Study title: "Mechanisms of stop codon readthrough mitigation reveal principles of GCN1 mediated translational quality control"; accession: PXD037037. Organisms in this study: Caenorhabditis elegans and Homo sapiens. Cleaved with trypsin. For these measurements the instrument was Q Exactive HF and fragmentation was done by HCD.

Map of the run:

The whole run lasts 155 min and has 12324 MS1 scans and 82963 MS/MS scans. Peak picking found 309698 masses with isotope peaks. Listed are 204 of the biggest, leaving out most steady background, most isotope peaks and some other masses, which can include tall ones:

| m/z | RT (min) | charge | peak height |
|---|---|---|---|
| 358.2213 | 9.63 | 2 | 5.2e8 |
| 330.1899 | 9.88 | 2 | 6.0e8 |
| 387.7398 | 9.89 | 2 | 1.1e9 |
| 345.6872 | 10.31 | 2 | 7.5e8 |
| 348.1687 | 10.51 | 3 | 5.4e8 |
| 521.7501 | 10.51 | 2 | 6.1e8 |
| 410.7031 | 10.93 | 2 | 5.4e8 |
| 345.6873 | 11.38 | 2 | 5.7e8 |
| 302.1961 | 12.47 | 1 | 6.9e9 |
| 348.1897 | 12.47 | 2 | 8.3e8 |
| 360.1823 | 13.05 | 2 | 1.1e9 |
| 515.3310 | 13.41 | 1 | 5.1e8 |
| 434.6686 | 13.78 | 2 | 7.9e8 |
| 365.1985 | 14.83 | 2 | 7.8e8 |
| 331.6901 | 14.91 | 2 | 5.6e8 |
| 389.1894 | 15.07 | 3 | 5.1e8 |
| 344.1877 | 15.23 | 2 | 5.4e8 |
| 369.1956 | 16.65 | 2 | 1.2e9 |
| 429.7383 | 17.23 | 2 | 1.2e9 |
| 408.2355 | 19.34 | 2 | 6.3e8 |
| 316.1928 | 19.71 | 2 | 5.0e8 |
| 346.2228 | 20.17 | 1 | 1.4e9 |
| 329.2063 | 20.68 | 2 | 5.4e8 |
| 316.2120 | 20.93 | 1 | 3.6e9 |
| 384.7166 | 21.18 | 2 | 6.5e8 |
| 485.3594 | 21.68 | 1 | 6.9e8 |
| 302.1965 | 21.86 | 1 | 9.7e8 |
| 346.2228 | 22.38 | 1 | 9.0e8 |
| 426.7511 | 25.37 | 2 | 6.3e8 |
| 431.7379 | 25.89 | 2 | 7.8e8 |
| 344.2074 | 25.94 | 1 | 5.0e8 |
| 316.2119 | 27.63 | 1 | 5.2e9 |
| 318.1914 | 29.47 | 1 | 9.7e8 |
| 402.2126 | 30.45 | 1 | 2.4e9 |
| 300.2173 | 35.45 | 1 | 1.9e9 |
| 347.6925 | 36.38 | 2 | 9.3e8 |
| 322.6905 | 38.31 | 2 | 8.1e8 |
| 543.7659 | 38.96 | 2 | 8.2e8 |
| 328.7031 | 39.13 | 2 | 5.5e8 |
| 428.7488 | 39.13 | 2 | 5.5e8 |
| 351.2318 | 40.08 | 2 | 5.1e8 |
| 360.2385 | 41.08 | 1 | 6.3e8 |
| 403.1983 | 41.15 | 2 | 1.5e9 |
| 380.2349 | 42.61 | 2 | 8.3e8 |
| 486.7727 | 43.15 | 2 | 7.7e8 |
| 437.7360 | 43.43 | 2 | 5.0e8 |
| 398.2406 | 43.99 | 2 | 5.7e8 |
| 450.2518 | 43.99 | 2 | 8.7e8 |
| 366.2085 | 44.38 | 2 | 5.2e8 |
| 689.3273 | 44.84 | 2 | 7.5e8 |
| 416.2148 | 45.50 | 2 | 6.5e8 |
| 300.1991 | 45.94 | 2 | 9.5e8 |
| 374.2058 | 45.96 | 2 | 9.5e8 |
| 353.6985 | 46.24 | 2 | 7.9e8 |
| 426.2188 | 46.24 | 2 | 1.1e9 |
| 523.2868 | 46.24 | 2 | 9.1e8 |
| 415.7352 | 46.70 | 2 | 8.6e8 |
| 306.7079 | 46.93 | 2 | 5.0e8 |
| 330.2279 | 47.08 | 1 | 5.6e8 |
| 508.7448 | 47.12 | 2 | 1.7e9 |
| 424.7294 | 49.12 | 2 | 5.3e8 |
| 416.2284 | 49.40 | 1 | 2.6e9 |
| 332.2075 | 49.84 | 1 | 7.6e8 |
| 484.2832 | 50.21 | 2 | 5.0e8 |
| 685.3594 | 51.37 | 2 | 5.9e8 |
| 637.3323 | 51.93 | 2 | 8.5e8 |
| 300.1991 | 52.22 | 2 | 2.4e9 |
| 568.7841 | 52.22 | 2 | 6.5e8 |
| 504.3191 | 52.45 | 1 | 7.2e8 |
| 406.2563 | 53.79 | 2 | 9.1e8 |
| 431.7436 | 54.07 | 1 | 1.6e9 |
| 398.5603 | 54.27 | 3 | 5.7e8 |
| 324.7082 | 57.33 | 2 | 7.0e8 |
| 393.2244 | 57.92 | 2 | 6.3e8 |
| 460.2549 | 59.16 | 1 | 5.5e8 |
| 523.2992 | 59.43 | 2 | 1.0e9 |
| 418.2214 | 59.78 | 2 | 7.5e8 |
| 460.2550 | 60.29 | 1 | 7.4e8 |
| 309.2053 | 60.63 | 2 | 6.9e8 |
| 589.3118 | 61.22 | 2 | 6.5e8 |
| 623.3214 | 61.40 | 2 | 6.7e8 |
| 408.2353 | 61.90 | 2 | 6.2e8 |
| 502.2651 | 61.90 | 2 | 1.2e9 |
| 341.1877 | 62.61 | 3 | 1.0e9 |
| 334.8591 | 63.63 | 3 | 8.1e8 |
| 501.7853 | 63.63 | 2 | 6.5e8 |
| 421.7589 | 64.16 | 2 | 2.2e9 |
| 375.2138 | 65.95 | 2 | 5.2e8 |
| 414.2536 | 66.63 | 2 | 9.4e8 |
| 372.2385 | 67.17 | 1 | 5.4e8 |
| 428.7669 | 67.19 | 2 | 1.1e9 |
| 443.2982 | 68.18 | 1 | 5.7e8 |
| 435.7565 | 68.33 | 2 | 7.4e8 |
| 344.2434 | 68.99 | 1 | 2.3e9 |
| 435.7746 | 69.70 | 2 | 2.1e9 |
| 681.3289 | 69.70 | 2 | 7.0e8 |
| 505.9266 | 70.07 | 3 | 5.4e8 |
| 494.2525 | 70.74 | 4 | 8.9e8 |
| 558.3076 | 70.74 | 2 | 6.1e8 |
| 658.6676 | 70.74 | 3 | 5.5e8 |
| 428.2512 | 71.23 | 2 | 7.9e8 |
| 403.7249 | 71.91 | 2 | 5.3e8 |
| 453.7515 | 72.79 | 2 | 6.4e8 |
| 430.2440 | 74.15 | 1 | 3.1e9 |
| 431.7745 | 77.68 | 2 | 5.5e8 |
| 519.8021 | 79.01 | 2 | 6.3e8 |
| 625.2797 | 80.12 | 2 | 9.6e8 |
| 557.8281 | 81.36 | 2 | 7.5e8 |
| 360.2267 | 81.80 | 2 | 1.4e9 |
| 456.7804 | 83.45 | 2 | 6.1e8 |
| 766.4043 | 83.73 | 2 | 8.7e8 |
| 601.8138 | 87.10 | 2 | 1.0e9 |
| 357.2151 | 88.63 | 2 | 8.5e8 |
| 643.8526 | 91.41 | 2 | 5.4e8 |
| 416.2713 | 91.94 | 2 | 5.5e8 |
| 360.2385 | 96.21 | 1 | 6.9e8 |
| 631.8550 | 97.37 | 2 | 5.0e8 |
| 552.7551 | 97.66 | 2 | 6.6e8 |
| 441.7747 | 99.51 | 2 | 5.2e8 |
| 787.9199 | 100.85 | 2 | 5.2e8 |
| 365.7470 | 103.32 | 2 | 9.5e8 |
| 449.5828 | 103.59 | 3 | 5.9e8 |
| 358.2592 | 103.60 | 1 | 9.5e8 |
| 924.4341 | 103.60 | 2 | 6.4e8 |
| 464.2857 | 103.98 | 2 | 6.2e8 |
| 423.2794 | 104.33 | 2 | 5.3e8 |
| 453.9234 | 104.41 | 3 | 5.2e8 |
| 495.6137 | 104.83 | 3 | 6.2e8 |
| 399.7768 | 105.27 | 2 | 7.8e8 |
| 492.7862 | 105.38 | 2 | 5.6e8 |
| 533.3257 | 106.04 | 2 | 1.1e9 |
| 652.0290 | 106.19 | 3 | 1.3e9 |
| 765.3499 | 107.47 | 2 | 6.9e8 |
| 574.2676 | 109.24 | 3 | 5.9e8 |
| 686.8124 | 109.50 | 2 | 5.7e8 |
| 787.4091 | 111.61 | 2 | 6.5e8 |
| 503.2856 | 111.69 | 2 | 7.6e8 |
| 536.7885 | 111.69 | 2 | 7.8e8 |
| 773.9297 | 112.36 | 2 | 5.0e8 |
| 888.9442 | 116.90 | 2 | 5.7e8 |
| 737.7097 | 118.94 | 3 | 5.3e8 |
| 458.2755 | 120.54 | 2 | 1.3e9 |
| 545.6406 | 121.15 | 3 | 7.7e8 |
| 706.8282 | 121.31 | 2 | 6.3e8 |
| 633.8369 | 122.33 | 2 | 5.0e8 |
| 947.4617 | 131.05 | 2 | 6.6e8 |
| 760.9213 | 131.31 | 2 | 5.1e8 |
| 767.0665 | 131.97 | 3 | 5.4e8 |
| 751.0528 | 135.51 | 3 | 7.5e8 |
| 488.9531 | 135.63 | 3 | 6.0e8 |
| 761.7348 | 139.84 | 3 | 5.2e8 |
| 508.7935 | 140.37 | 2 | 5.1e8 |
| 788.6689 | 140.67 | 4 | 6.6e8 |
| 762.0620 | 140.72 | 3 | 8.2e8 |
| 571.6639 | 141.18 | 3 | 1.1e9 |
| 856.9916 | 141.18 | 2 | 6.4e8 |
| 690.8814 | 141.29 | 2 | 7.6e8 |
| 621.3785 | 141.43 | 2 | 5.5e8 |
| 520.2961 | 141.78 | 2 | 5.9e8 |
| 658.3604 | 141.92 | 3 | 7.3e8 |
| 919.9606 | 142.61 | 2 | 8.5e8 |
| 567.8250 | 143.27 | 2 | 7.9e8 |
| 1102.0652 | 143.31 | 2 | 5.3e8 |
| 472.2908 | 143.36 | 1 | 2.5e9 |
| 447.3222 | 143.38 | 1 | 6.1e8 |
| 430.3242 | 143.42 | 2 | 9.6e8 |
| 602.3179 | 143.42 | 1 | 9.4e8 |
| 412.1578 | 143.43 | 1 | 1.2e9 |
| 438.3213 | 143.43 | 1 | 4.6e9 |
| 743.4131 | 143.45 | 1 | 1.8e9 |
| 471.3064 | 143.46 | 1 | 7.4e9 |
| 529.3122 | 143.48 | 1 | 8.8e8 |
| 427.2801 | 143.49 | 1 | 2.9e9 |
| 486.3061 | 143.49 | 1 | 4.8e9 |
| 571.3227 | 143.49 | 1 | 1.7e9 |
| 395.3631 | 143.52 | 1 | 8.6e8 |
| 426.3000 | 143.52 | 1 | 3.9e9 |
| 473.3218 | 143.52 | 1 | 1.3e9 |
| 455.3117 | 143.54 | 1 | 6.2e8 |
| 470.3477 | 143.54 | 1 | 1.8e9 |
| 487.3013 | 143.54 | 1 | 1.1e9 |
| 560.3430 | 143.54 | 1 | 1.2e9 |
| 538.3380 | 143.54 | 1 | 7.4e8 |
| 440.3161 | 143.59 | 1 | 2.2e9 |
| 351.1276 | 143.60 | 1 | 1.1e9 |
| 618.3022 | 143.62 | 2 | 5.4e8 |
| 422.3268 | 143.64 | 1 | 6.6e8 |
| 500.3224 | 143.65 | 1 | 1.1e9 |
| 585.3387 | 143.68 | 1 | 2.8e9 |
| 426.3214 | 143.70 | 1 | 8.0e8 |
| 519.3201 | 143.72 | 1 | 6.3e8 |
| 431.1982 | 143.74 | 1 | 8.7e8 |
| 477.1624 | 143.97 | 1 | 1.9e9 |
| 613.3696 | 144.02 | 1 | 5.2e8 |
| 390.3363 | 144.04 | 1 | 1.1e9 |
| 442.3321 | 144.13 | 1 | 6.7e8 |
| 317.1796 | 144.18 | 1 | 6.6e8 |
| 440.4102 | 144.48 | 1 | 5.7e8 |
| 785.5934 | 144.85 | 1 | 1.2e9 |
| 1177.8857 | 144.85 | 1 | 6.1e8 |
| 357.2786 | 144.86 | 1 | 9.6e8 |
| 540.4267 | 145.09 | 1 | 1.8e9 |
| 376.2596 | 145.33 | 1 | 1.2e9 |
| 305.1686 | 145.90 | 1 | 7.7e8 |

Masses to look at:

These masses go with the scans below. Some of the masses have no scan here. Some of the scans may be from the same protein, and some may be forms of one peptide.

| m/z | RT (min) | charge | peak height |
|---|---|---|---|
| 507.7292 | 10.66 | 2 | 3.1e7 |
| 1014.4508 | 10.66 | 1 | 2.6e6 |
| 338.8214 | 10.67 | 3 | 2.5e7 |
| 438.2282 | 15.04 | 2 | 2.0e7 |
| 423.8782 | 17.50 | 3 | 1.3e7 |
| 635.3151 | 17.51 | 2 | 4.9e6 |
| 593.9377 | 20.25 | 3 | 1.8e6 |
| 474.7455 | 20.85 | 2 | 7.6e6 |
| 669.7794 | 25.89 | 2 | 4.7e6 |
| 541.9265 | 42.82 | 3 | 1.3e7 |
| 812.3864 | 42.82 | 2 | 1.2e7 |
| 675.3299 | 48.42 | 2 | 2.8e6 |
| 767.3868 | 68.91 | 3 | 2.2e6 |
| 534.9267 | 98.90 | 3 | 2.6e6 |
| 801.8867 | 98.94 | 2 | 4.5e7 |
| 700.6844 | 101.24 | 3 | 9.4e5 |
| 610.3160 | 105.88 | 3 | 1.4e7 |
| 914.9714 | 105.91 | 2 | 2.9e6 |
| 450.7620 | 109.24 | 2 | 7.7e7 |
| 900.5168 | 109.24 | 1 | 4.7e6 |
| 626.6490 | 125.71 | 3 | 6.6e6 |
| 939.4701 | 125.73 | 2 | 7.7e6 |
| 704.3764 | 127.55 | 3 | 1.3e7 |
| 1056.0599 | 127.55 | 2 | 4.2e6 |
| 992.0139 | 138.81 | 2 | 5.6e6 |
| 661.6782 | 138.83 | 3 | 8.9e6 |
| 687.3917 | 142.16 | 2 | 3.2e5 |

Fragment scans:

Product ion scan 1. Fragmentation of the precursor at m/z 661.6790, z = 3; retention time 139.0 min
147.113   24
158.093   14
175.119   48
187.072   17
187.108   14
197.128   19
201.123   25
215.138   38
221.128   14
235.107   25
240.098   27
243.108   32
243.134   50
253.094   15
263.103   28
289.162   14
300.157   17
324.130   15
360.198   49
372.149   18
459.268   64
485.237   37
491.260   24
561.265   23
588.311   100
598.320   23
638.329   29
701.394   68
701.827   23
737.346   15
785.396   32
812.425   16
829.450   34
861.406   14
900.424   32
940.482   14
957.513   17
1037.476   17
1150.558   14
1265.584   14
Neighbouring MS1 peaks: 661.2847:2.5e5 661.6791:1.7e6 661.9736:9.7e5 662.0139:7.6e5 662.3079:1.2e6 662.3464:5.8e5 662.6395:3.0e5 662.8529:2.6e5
Candidate peptides:
#1 IENQIGELEQQLEVANR - 99%
Fragment matches:
158.093  y1-NH3
175.119  y1
187.072  internal-GE
215.138  a2
243.108  internal-NQ
243.134  b2
289.162  y2
300.157  internal-IGE
360.198  y3
372.149  internal-ENQ
459.268  y4
485.237  b4
588.311  y5
598.320  b5
701.394  y6
812.425  y7-NH3
829.450  y7
940.482  y8-NH3
957.513  y8

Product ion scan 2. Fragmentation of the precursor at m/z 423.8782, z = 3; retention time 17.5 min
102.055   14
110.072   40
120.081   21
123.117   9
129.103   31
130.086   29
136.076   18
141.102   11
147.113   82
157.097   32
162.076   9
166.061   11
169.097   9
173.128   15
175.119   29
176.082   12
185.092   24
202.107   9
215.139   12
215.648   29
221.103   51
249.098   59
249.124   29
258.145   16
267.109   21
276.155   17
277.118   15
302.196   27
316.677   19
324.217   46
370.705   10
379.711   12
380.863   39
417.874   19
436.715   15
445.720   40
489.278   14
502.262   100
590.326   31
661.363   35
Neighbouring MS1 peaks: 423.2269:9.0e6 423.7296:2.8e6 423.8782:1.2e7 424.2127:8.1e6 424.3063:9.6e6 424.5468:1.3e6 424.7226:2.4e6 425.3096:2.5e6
Candidate peptides:
#1 EHLEESDRVR - 99%
Fragment matches:
102.055  a1
110.072  immonium H
175.119  y1
215.648  y3^2
249.098  b2-H2O
267.109  b2
316.677  y5^2
380.863  y9^3
417.874  precursor-H2O^3
436.715  y7-H2O^2
445.720  y7^2
502.262  y8^2

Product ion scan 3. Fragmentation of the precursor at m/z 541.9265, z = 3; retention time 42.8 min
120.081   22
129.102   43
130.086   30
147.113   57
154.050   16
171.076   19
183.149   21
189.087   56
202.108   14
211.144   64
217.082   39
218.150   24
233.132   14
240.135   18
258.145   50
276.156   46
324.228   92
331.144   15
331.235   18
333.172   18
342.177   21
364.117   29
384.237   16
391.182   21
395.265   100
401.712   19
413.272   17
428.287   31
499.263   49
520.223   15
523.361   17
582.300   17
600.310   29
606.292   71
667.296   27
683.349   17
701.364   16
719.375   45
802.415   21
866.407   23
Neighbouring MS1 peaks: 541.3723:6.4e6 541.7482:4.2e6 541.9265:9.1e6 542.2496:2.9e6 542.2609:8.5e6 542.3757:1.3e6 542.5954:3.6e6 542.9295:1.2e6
Candidate peptides:
#1 RLNDTTQQFEDEK - 99%
Fragment matches:
120.081  immonium F
129.102  y1-H2O
130.086  y1-NH3
147.113  y1
258.145  y2-H2O
276.156  y2
342.177  b6-H2O^2
384.237  b3
391.182  y3
499.263  b4
520.223  y4
582.300  b5-H2O
600.310  b5
667.296  y5
683.349  b6-H2O
701.364  b6
Likely also present: SEM[Oxidation]IGC[Carbamidomethyl]IEK, charge 2, m/z 541.75; its peaks: b2 217.082, b3 364.117, y5 606.292, y6 719.375, y7 866.407

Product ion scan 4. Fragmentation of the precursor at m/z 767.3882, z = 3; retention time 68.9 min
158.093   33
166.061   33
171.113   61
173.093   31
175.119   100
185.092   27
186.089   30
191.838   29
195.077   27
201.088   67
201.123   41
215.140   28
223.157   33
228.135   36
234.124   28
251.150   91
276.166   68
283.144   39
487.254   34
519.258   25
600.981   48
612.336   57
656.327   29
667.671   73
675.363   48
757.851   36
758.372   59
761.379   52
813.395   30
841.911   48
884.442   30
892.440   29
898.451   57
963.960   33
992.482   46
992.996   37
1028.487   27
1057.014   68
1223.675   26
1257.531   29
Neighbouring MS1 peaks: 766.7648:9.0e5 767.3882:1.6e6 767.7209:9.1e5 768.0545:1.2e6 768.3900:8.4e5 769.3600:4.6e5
Candidate peptides:
#1 AVEAEREQLREANEGLMQAR - 90%
Fragment matches:
158.093  y1-NH3
171.113  b2
175.119  y1
656.327  b6
667.671  y17^3
675.363  y6
761.379  precursor-H2O^3
813.395  b14^2
841.911  b15^2
892.440  y15-NH3^2
898.451  b16^2
963.960  b17^2
992.482  y17-NH3^2
1057.014  y18-NH3^2

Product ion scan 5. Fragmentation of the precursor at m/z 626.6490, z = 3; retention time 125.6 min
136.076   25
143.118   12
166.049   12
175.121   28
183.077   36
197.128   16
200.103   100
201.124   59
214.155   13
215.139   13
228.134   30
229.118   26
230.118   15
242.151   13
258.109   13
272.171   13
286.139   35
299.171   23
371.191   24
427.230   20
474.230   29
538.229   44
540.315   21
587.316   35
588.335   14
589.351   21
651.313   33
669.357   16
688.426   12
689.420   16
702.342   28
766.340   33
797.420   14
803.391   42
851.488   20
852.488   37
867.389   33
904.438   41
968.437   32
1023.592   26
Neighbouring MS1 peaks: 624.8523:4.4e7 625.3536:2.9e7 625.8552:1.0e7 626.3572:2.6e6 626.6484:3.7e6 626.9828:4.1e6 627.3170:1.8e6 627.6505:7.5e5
Candidate peptides:
#1 AQVQLEQITTDLSM[Oxidation]ER - 99%
Fragment matches:
175.121  y1
183.077  b2-NH3
197.128  internal-IT-H2O
200.103  b2
201.124  internal-LS
214.155  internal-QL-CO
215.139  internal-IT
228.134  internal-QV
229.118  internal-DL
242.151  internal-QL
258.109  internal-EQ
299.171  b3
371.191  internal-QLE
427.230  b4
474.230  y4-CH4SO
538.229  y4
540.315  b5
587.316  y5-CH4SO
651.313  y5
669.357  b6
702.342  y6-CH4SO
766.340  y6
797.420  b7
803.391  y7-CH4SO
867.389  y7
904.438  y8-CH4SO
968.437  y8

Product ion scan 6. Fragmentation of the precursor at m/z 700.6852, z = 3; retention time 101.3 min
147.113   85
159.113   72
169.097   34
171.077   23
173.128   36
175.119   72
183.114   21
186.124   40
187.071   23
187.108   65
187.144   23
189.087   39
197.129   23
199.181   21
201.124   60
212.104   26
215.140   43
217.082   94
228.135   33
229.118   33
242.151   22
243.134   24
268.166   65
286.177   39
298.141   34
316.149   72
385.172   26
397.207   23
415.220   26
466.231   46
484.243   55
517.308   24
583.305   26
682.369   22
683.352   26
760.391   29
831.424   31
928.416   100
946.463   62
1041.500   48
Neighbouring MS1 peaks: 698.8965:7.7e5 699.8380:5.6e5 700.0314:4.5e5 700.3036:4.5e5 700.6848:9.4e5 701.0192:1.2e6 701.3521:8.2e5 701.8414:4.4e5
Candidate peptides:
#1 NVQREADDLLDANEQLTR - 90%
Fragment matches:
175.119  y1
186.124  a2
517.308  y4
760.391  y6
831.424  y7
928.416  b8
946.463  y8
1041.500  b9

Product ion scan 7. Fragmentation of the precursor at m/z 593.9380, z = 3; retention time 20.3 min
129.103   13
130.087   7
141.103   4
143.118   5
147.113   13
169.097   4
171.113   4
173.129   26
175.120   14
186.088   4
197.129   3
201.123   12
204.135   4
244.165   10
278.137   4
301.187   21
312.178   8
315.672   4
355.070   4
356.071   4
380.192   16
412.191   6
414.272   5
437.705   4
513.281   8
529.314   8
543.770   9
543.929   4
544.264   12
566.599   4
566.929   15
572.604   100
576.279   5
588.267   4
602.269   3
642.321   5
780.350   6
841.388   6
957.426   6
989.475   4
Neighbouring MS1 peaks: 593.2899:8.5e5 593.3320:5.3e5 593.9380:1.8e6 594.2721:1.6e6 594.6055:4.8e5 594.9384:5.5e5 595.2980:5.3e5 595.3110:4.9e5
Candidate peptides:
#1 RQLDEAEDEM[Oxidation]SRER - 90%
Fragment matches:
175.120  y1
380.192  y6-CH4SO^2
412.191  y6^2
513.281  b4
572.604  precursor-CH4SO^3
588.267  precursor-NH3^3
642.321  b5
957.426  b8

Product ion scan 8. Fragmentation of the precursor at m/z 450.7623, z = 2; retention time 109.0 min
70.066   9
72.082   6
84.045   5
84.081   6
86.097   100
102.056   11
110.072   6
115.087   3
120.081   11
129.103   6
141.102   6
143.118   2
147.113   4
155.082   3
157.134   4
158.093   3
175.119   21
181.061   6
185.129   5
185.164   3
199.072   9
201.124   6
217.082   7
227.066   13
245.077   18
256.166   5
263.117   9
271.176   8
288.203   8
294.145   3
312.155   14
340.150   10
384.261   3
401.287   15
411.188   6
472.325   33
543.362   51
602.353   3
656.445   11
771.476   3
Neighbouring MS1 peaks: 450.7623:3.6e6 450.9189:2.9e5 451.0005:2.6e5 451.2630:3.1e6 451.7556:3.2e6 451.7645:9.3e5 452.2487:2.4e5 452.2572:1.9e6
Candidate peptides:
#1 EDIAALLR - 99%
Fragment matches:
84.045  immonium E-H2O
86.097  immonium L/I
102.056  a1
157.134  internal-IA-CO
158.093  y1-NH3
175.119  y1
185.129  internal-IA
217.082  a2
227.066  b2-H2O
245.077  b2
256.166  internal-IAA
271.176  y2-NH3
288.203  y2
340.150  b3-H2O
384.261  y3-NH3
401.287  y3
411.188  b4-H2O
472.325  y4
543.362  y5
656.445  y6
771.476  y7

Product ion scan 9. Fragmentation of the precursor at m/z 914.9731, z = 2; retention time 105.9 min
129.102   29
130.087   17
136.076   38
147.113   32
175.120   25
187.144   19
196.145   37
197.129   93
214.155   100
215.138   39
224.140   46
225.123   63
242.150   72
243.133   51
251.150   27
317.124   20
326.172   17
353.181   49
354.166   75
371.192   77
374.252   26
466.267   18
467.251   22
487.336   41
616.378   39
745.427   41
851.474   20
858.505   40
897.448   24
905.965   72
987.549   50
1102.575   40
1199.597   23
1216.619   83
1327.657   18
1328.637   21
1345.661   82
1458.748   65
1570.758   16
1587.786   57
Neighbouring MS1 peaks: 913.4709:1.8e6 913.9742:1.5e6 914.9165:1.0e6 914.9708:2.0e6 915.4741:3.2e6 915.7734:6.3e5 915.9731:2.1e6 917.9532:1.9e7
Candidate peptides:
#1 QLELENDELEELRAK - 99%
Fragment matches:
129.102  y1-H2O
130.087  y1-NH3
147.113  y1
214.155  a2
215.138  internal-LE-CO
224.140  b2-H2O
225.123  b2-NH3
242.150  b2
243.133  internal-LE
353.181  b3-H2O
354.166  b3-NH3
371.192  b3
374.252  y3
466.267  b4-H2O
467.251  b4-NH3
487.336  y4
616.378  y5
745.427  y6
858.505  y7
905.965  precursor-H2O^2
987.549  y8
1102.575  y9
1199.597  y10-NH3
1216.619  y10
1327.657  y11-H2O
1328.637  y11-NH3
1345.661  y11
1458.748  y12
1570.758  y13-NH3
1587.786  y13

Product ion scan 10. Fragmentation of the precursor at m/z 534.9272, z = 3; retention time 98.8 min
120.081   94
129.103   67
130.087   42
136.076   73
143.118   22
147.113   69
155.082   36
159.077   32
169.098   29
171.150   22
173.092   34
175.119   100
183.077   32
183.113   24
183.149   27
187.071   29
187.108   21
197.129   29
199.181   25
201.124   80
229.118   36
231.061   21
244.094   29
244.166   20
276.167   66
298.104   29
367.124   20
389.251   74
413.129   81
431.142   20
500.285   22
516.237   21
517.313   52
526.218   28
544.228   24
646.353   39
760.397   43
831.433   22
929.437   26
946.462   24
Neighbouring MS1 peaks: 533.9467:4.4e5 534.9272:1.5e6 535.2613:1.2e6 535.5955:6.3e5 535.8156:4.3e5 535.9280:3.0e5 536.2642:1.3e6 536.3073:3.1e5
Compared with scan 6, this peptide measures about 497.27 Da lighter. Shared peaks include that scan's y1, y4, y6, y7 and y8. Moved by the same mass: that scan's b8 to 431.142 (b4 here), b9 to 544.228 (b5 here).
Candidate peptides:
#1 EADDLLDANEQLTR - 99%
Fragment matches:
159.077  internal-AD-CO
173.092  a2
175.119  y1
183.077  b2-H2O
187.071  internal-AD
201.124  internal-DL-CO
229.118  internal-DL
231.061  internal-DD
244.094  internal-NE
276.167  y2
298.104  b3-H2O
389.251  y3
413.129  b4-H2O
431.142  b4
500.285  y4-NH3
517.313  y4
526.218  b5-H2O
544.228  b5
646.353  y5
760.397  y6
831.433  y7
929.437  y8-NH3
946.462  y8

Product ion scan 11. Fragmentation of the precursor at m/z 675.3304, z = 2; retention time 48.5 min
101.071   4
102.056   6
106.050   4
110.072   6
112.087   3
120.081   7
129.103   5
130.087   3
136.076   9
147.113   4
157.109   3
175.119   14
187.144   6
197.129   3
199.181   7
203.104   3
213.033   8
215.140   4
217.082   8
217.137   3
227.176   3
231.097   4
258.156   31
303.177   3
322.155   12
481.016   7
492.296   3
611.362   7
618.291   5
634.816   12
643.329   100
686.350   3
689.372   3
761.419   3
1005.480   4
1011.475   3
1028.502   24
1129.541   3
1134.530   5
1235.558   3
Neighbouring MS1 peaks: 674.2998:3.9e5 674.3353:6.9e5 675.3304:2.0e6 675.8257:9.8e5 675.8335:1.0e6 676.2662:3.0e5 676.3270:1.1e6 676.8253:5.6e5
Candidate peptides: unidentified

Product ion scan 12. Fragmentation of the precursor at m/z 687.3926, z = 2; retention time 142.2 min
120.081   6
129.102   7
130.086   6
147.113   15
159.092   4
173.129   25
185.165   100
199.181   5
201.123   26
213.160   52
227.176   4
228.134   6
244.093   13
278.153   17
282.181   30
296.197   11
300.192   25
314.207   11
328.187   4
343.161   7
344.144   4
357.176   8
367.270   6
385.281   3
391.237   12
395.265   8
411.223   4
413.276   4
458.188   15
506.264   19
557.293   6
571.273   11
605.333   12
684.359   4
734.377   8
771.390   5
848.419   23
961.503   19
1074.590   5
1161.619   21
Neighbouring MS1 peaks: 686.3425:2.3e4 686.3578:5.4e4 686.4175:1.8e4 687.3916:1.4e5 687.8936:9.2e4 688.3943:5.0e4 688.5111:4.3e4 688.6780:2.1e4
Candidate peptides:
#1 VLSLLNEVDIMK - 99%
Fragment matches:
129.102  y1-H2O
130.086  y1-NH3
147.113  y1
173.129  internal-LS-CO
185.165  a2
199.181  internal-LL-CO
201.123  internal-LS
213.160  b2
227.176  internal-LL
228.134  internal-LN
244.093  internal-NE
278.153  y2
282.181  b3-H2O
296.197  internal-LSL-H2O
300.192  b3
314.207  internal-LSL
328.187  internal-VDI
343.161  internal-NEV
344.144  internal-EVD
357.176  internal-LNE
385.281  a4
391.237  y3
395.265  b4-H2O
413.276  b4
458.188  internal-NEVD
506.264  y4
605.333  y5
734.377  y6
848.419  y7
961.503  y8
1074.590  y9
1161.619  y10

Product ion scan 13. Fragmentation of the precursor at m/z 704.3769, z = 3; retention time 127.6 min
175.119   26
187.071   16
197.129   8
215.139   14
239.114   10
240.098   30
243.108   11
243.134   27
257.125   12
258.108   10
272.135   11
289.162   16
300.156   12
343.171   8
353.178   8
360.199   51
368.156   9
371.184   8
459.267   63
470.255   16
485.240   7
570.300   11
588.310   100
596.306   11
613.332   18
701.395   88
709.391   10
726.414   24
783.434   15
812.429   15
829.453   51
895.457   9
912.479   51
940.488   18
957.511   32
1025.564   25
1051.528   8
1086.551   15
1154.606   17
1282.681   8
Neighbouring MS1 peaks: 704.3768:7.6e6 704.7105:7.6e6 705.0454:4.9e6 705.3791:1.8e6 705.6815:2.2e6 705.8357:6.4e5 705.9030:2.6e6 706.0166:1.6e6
Compared with scan 1, the neutral mass is about 128.09 Da heavier. Shared peaks include scan 1's y1, y2, y3, y4, y5, y6, y7 and y8. Shifted by that mass: scan 1's b4 to 613.332 (b5 here), b5 to 726.414 (b6 here).
Candidate peptides:
#1 KIENQIGELEQQLEVANR - 99%
Fragment matches:
175.119  y1
187.071  internal-GE
215.139  internal-IE-CO
240.098  internal-EQ-H2O
243.108  internal-NQ
243.134  internal-IE
257.125  internal-QQ
258.108  internal-EQ
272.135  y2-NH3
289.162  y2
300.156  internal-IGE
343.171  y3-NH3
360.199  y3
459.267  y4
470.255  y8-H2O^2
485.240  internal-IENQ
570.300  y5-H2O
588.310  y5
596.306  b5-NH3
613.332  b5
701.395  y6
709.391  b6-NH3
726.414  b6
783.434  b7
812.429  y7-NH3
829.453  y7
895.457  b8-NH3
912.479  b8
940.488  y8-NH3
957.511  y8
1025.564  b9
1086.551  y9
1154.606  b10

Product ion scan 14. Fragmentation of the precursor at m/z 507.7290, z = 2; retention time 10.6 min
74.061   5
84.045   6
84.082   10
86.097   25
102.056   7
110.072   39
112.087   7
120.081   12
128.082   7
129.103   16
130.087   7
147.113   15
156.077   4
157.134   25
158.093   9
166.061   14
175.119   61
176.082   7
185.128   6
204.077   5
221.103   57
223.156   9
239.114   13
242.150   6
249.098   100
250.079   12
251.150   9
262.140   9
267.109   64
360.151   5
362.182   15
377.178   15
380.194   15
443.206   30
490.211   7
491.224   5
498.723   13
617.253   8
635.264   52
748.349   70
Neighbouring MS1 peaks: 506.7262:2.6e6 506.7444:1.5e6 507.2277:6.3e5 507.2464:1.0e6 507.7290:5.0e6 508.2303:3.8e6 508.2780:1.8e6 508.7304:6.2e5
Candidate peptides:
#1 EHLEESDR - 99%
Fragment matches:
84.045  immonium E-H2O
86.097  immonium L/I
102.056  a1
110.072  immonium H
112.087  immonium R-NH3
158.093  y1-NH3
175.119  y1
223.156  internal-HL-CO
239.114  a2
249.098  b2-H2O
251.150  internal-HL
267.109  b2
360.151  y3-NH3
362.182  b3-H2O
377.178  y3
380.194  b3
443.206  y7^2
491.224  b4-H2O
498.723  precursor-H2O^2
617.253  y5-H2O
635.264  y5
748.349  y6

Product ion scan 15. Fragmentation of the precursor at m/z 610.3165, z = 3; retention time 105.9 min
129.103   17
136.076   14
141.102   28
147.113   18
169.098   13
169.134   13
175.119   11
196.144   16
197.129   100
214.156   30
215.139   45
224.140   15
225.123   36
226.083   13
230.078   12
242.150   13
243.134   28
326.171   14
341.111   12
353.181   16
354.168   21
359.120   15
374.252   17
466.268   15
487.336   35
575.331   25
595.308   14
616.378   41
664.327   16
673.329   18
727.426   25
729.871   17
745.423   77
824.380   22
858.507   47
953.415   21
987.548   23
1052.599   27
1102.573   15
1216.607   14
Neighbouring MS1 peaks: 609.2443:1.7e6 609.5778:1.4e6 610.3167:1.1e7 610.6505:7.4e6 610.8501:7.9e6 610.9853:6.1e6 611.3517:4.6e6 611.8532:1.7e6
The same neutral mass as scan 9, in a different charge state and at about the same time. The peaks in common include scan 9's y3, y4, y5, y6, y7, y8, y9 and y10.
Candidate peptides:
#1 QLELENDELEELRAK - 99%
Fragment matches:
129.103  y1-H2O
147.113  y1
214.156  a2
215.139  internal-LE-CO
224.140  b2-H2O
225.123  b2-NH3
230.078  internal-ND
242.150  b2
243.134  internal-LE
341.111  internal-END-H2O
353.181  b3-H2O
354.168  b3-NH3
359.120  internal-END
374.252  y3
466.268  b4-H2O
487.336  y4
595.308  b5-H2O
616.378  y5
664.327  y11-H2O^2
673.329  y11^2
729.871  y12^2
745.423  y6
824.380  b7-H2O
858.507  y7
953.415  b8-H2O
987.548  y8
1102.573  y9
1216.607  y10

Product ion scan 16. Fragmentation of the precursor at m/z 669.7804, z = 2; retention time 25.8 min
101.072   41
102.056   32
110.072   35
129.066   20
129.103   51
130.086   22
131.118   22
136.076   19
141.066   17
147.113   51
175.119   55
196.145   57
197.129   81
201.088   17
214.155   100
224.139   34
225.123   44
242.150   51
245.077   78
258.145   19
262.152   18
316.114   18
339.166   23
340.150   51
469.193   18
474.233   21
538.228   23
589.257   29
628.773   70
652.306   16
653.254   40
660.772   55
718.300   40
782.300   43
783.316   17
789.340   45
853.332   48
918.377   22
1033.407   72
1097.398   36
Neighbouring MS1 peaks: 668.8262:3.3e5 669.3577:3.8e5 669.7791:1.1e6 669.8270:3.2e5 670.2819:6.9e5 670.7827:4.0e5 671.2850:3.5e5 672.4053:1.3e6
Candidate peptides:
#1 QLDEAEDEM[Oxidation]SR - 99%
Fragment matches:
101.072  a1
102.056  immonium E
175.119  y1
201.088  internal-EA
214.155  a2
224.139  b2-H2O
225.123  b2-NH3
242.150  b2
245.077  internal-DE
262.152  y2
316.114  internal-DEA
339.166  b3-H2O
340.150  b3-NH3
469.193  b4-NH3
474.233  y4-CH4SO
538.228  y4
589.257  y5-CH4SO
653.254  y5
660.772  precursor-H2O^2
718.300  y6-CH4SO
782.300  y6
783.316  b7-H2O
789.340  y7-CH4SO
853.332  y7
918.377  y8-CH4SO
1033.407  y9-CH4SO
1097.398  y9

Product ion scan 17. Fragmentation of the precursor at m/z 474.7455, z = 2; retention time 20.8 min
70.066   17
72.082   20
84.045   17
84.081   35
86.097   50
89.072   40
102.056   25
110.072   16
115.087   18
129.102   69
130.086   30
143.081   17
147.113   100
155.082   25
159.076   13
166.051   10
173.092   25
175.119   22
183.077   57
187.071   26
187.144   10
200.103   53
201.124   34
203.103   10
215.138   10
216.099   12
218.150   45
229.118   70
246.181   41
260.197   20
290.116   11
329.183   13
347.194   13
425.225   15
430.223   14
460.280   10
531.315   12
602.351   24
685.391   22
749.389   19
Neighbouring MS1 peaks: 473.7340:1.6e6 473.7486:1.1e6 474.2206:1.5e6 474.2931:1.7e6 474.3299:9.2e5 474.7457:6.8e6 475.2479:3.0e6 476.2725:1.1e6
Candidate peptides:
#1 AQM[Oxidation]AALEAK - 99%
Fragment matches:
84.045  immonium E-H2O
84.081  immonium K-NH3
86.097  immonium L/I
102.056  immonium E
115.087  internal-AA-CO
129.102  y1-H2O
130.086  y1-NH3
143.081  internal-AA
147.113  y1
183.077  b2-NH3
200.103  b2
201.124  y2-NH3
218.150  y2
290.116  internal-M[Oxidation]AA
329.183  y3-H2O
347.194  y3
430.223  y8-H2O^2
460.280  y4
531.315  y5
602.351  y6
685.391  y7-CH4SO
749.389  y7

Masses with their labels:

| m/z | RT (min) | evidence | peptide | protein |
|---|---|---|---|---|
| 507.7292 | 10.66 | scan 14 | EHLEESDR | nmy-1 |
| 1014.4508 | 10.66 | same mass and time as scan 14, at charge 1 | EHLEESDR | nmy-1 |
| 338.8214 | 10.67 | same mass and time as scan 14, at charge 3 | EHLEESDR | nmy-1 |
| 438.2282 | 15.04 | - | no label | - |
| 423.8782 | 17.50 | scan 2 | EHLEESDRVR | nmy-1 |
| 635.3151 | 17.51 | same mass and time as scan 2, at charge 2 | EHLEESDRVR | nmy-1 |
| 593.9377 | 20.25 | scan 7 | RQLDEAEDEM[Oxidation]SRER | nmy-1 |
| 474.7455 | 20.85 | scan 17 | AQM[Oxidation]AALEAK | nmy-1 |
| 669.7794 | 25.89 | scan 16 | QLDEAEDEM[Oxidation]SR | nmy-1 |
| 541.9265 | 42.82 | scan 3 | RLNDTTQQFEDEK | nmy-1 |
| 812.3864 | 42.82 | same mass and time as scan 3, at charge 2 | RLNDTTQQFEDEK | nmy-1 |
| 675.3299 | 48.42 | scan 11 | no label | - |
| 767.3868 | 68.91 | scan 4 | AVEAEREQLREANEGLMQAR | nmy-1 |
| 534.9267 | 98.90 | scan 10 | EADDLLDANEQLTR | nmy-1 |
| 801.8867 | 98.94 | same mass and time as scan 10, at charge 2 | EADDLLDANEQLTR | nmy-1 |
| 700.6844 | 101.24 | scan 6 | NVQREADDLLDANEQLTR | nmy-1 |
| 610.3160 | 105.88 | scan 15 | QLELENDELEELRAK | nmy-1 |
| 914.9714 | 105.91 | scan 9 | QLELENDELEELRAK | nmy-1 |
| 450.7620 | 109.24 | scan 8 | EDIAALLR | nmy-1 |
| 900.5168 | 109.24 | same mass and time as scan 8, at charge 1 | EDIAALLR | nmy-1 |
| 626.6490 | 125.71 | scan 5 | AQVQLEQITTDLSM[Oxidation]ER | nmy-1 |
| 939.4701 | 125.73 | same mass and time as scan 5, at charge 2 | AQVQLEQITTDLSM[Oxidation]ER | nmy-1 |
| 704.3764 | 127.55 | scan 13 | KIENQIGELEQQLEVANR | nmy-1 |
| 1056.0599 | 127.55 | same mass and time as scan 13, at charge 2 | KIENQIGELEQQLEVANR | nmy-1 |
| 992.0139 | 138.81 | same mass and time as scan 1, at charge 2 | IENQIGELEQQLEVANR | nmy-1 |
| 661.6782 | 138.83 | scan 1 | IENQIGELEQQLEVANR | nmy-1 |
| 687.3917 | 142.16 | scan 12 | VLSLLNEVDIMK | nmy-1 |

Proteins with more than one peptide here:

- Scans 1, 2, 3, 4, 5, 6, 7, 8, 9, 10, 12, 13, 14, 15, 16 and 17: 15 peptides of Myosin-11 (nmy-1, Q20641). These scans cover residues 1482-1503, 1618-1635, 1666-1673, 1681-1700, 1702-1716, 1756-1771, 1808-1816, 1844-1856, 1878-1891 and 1896-1913 of its 1963 residues.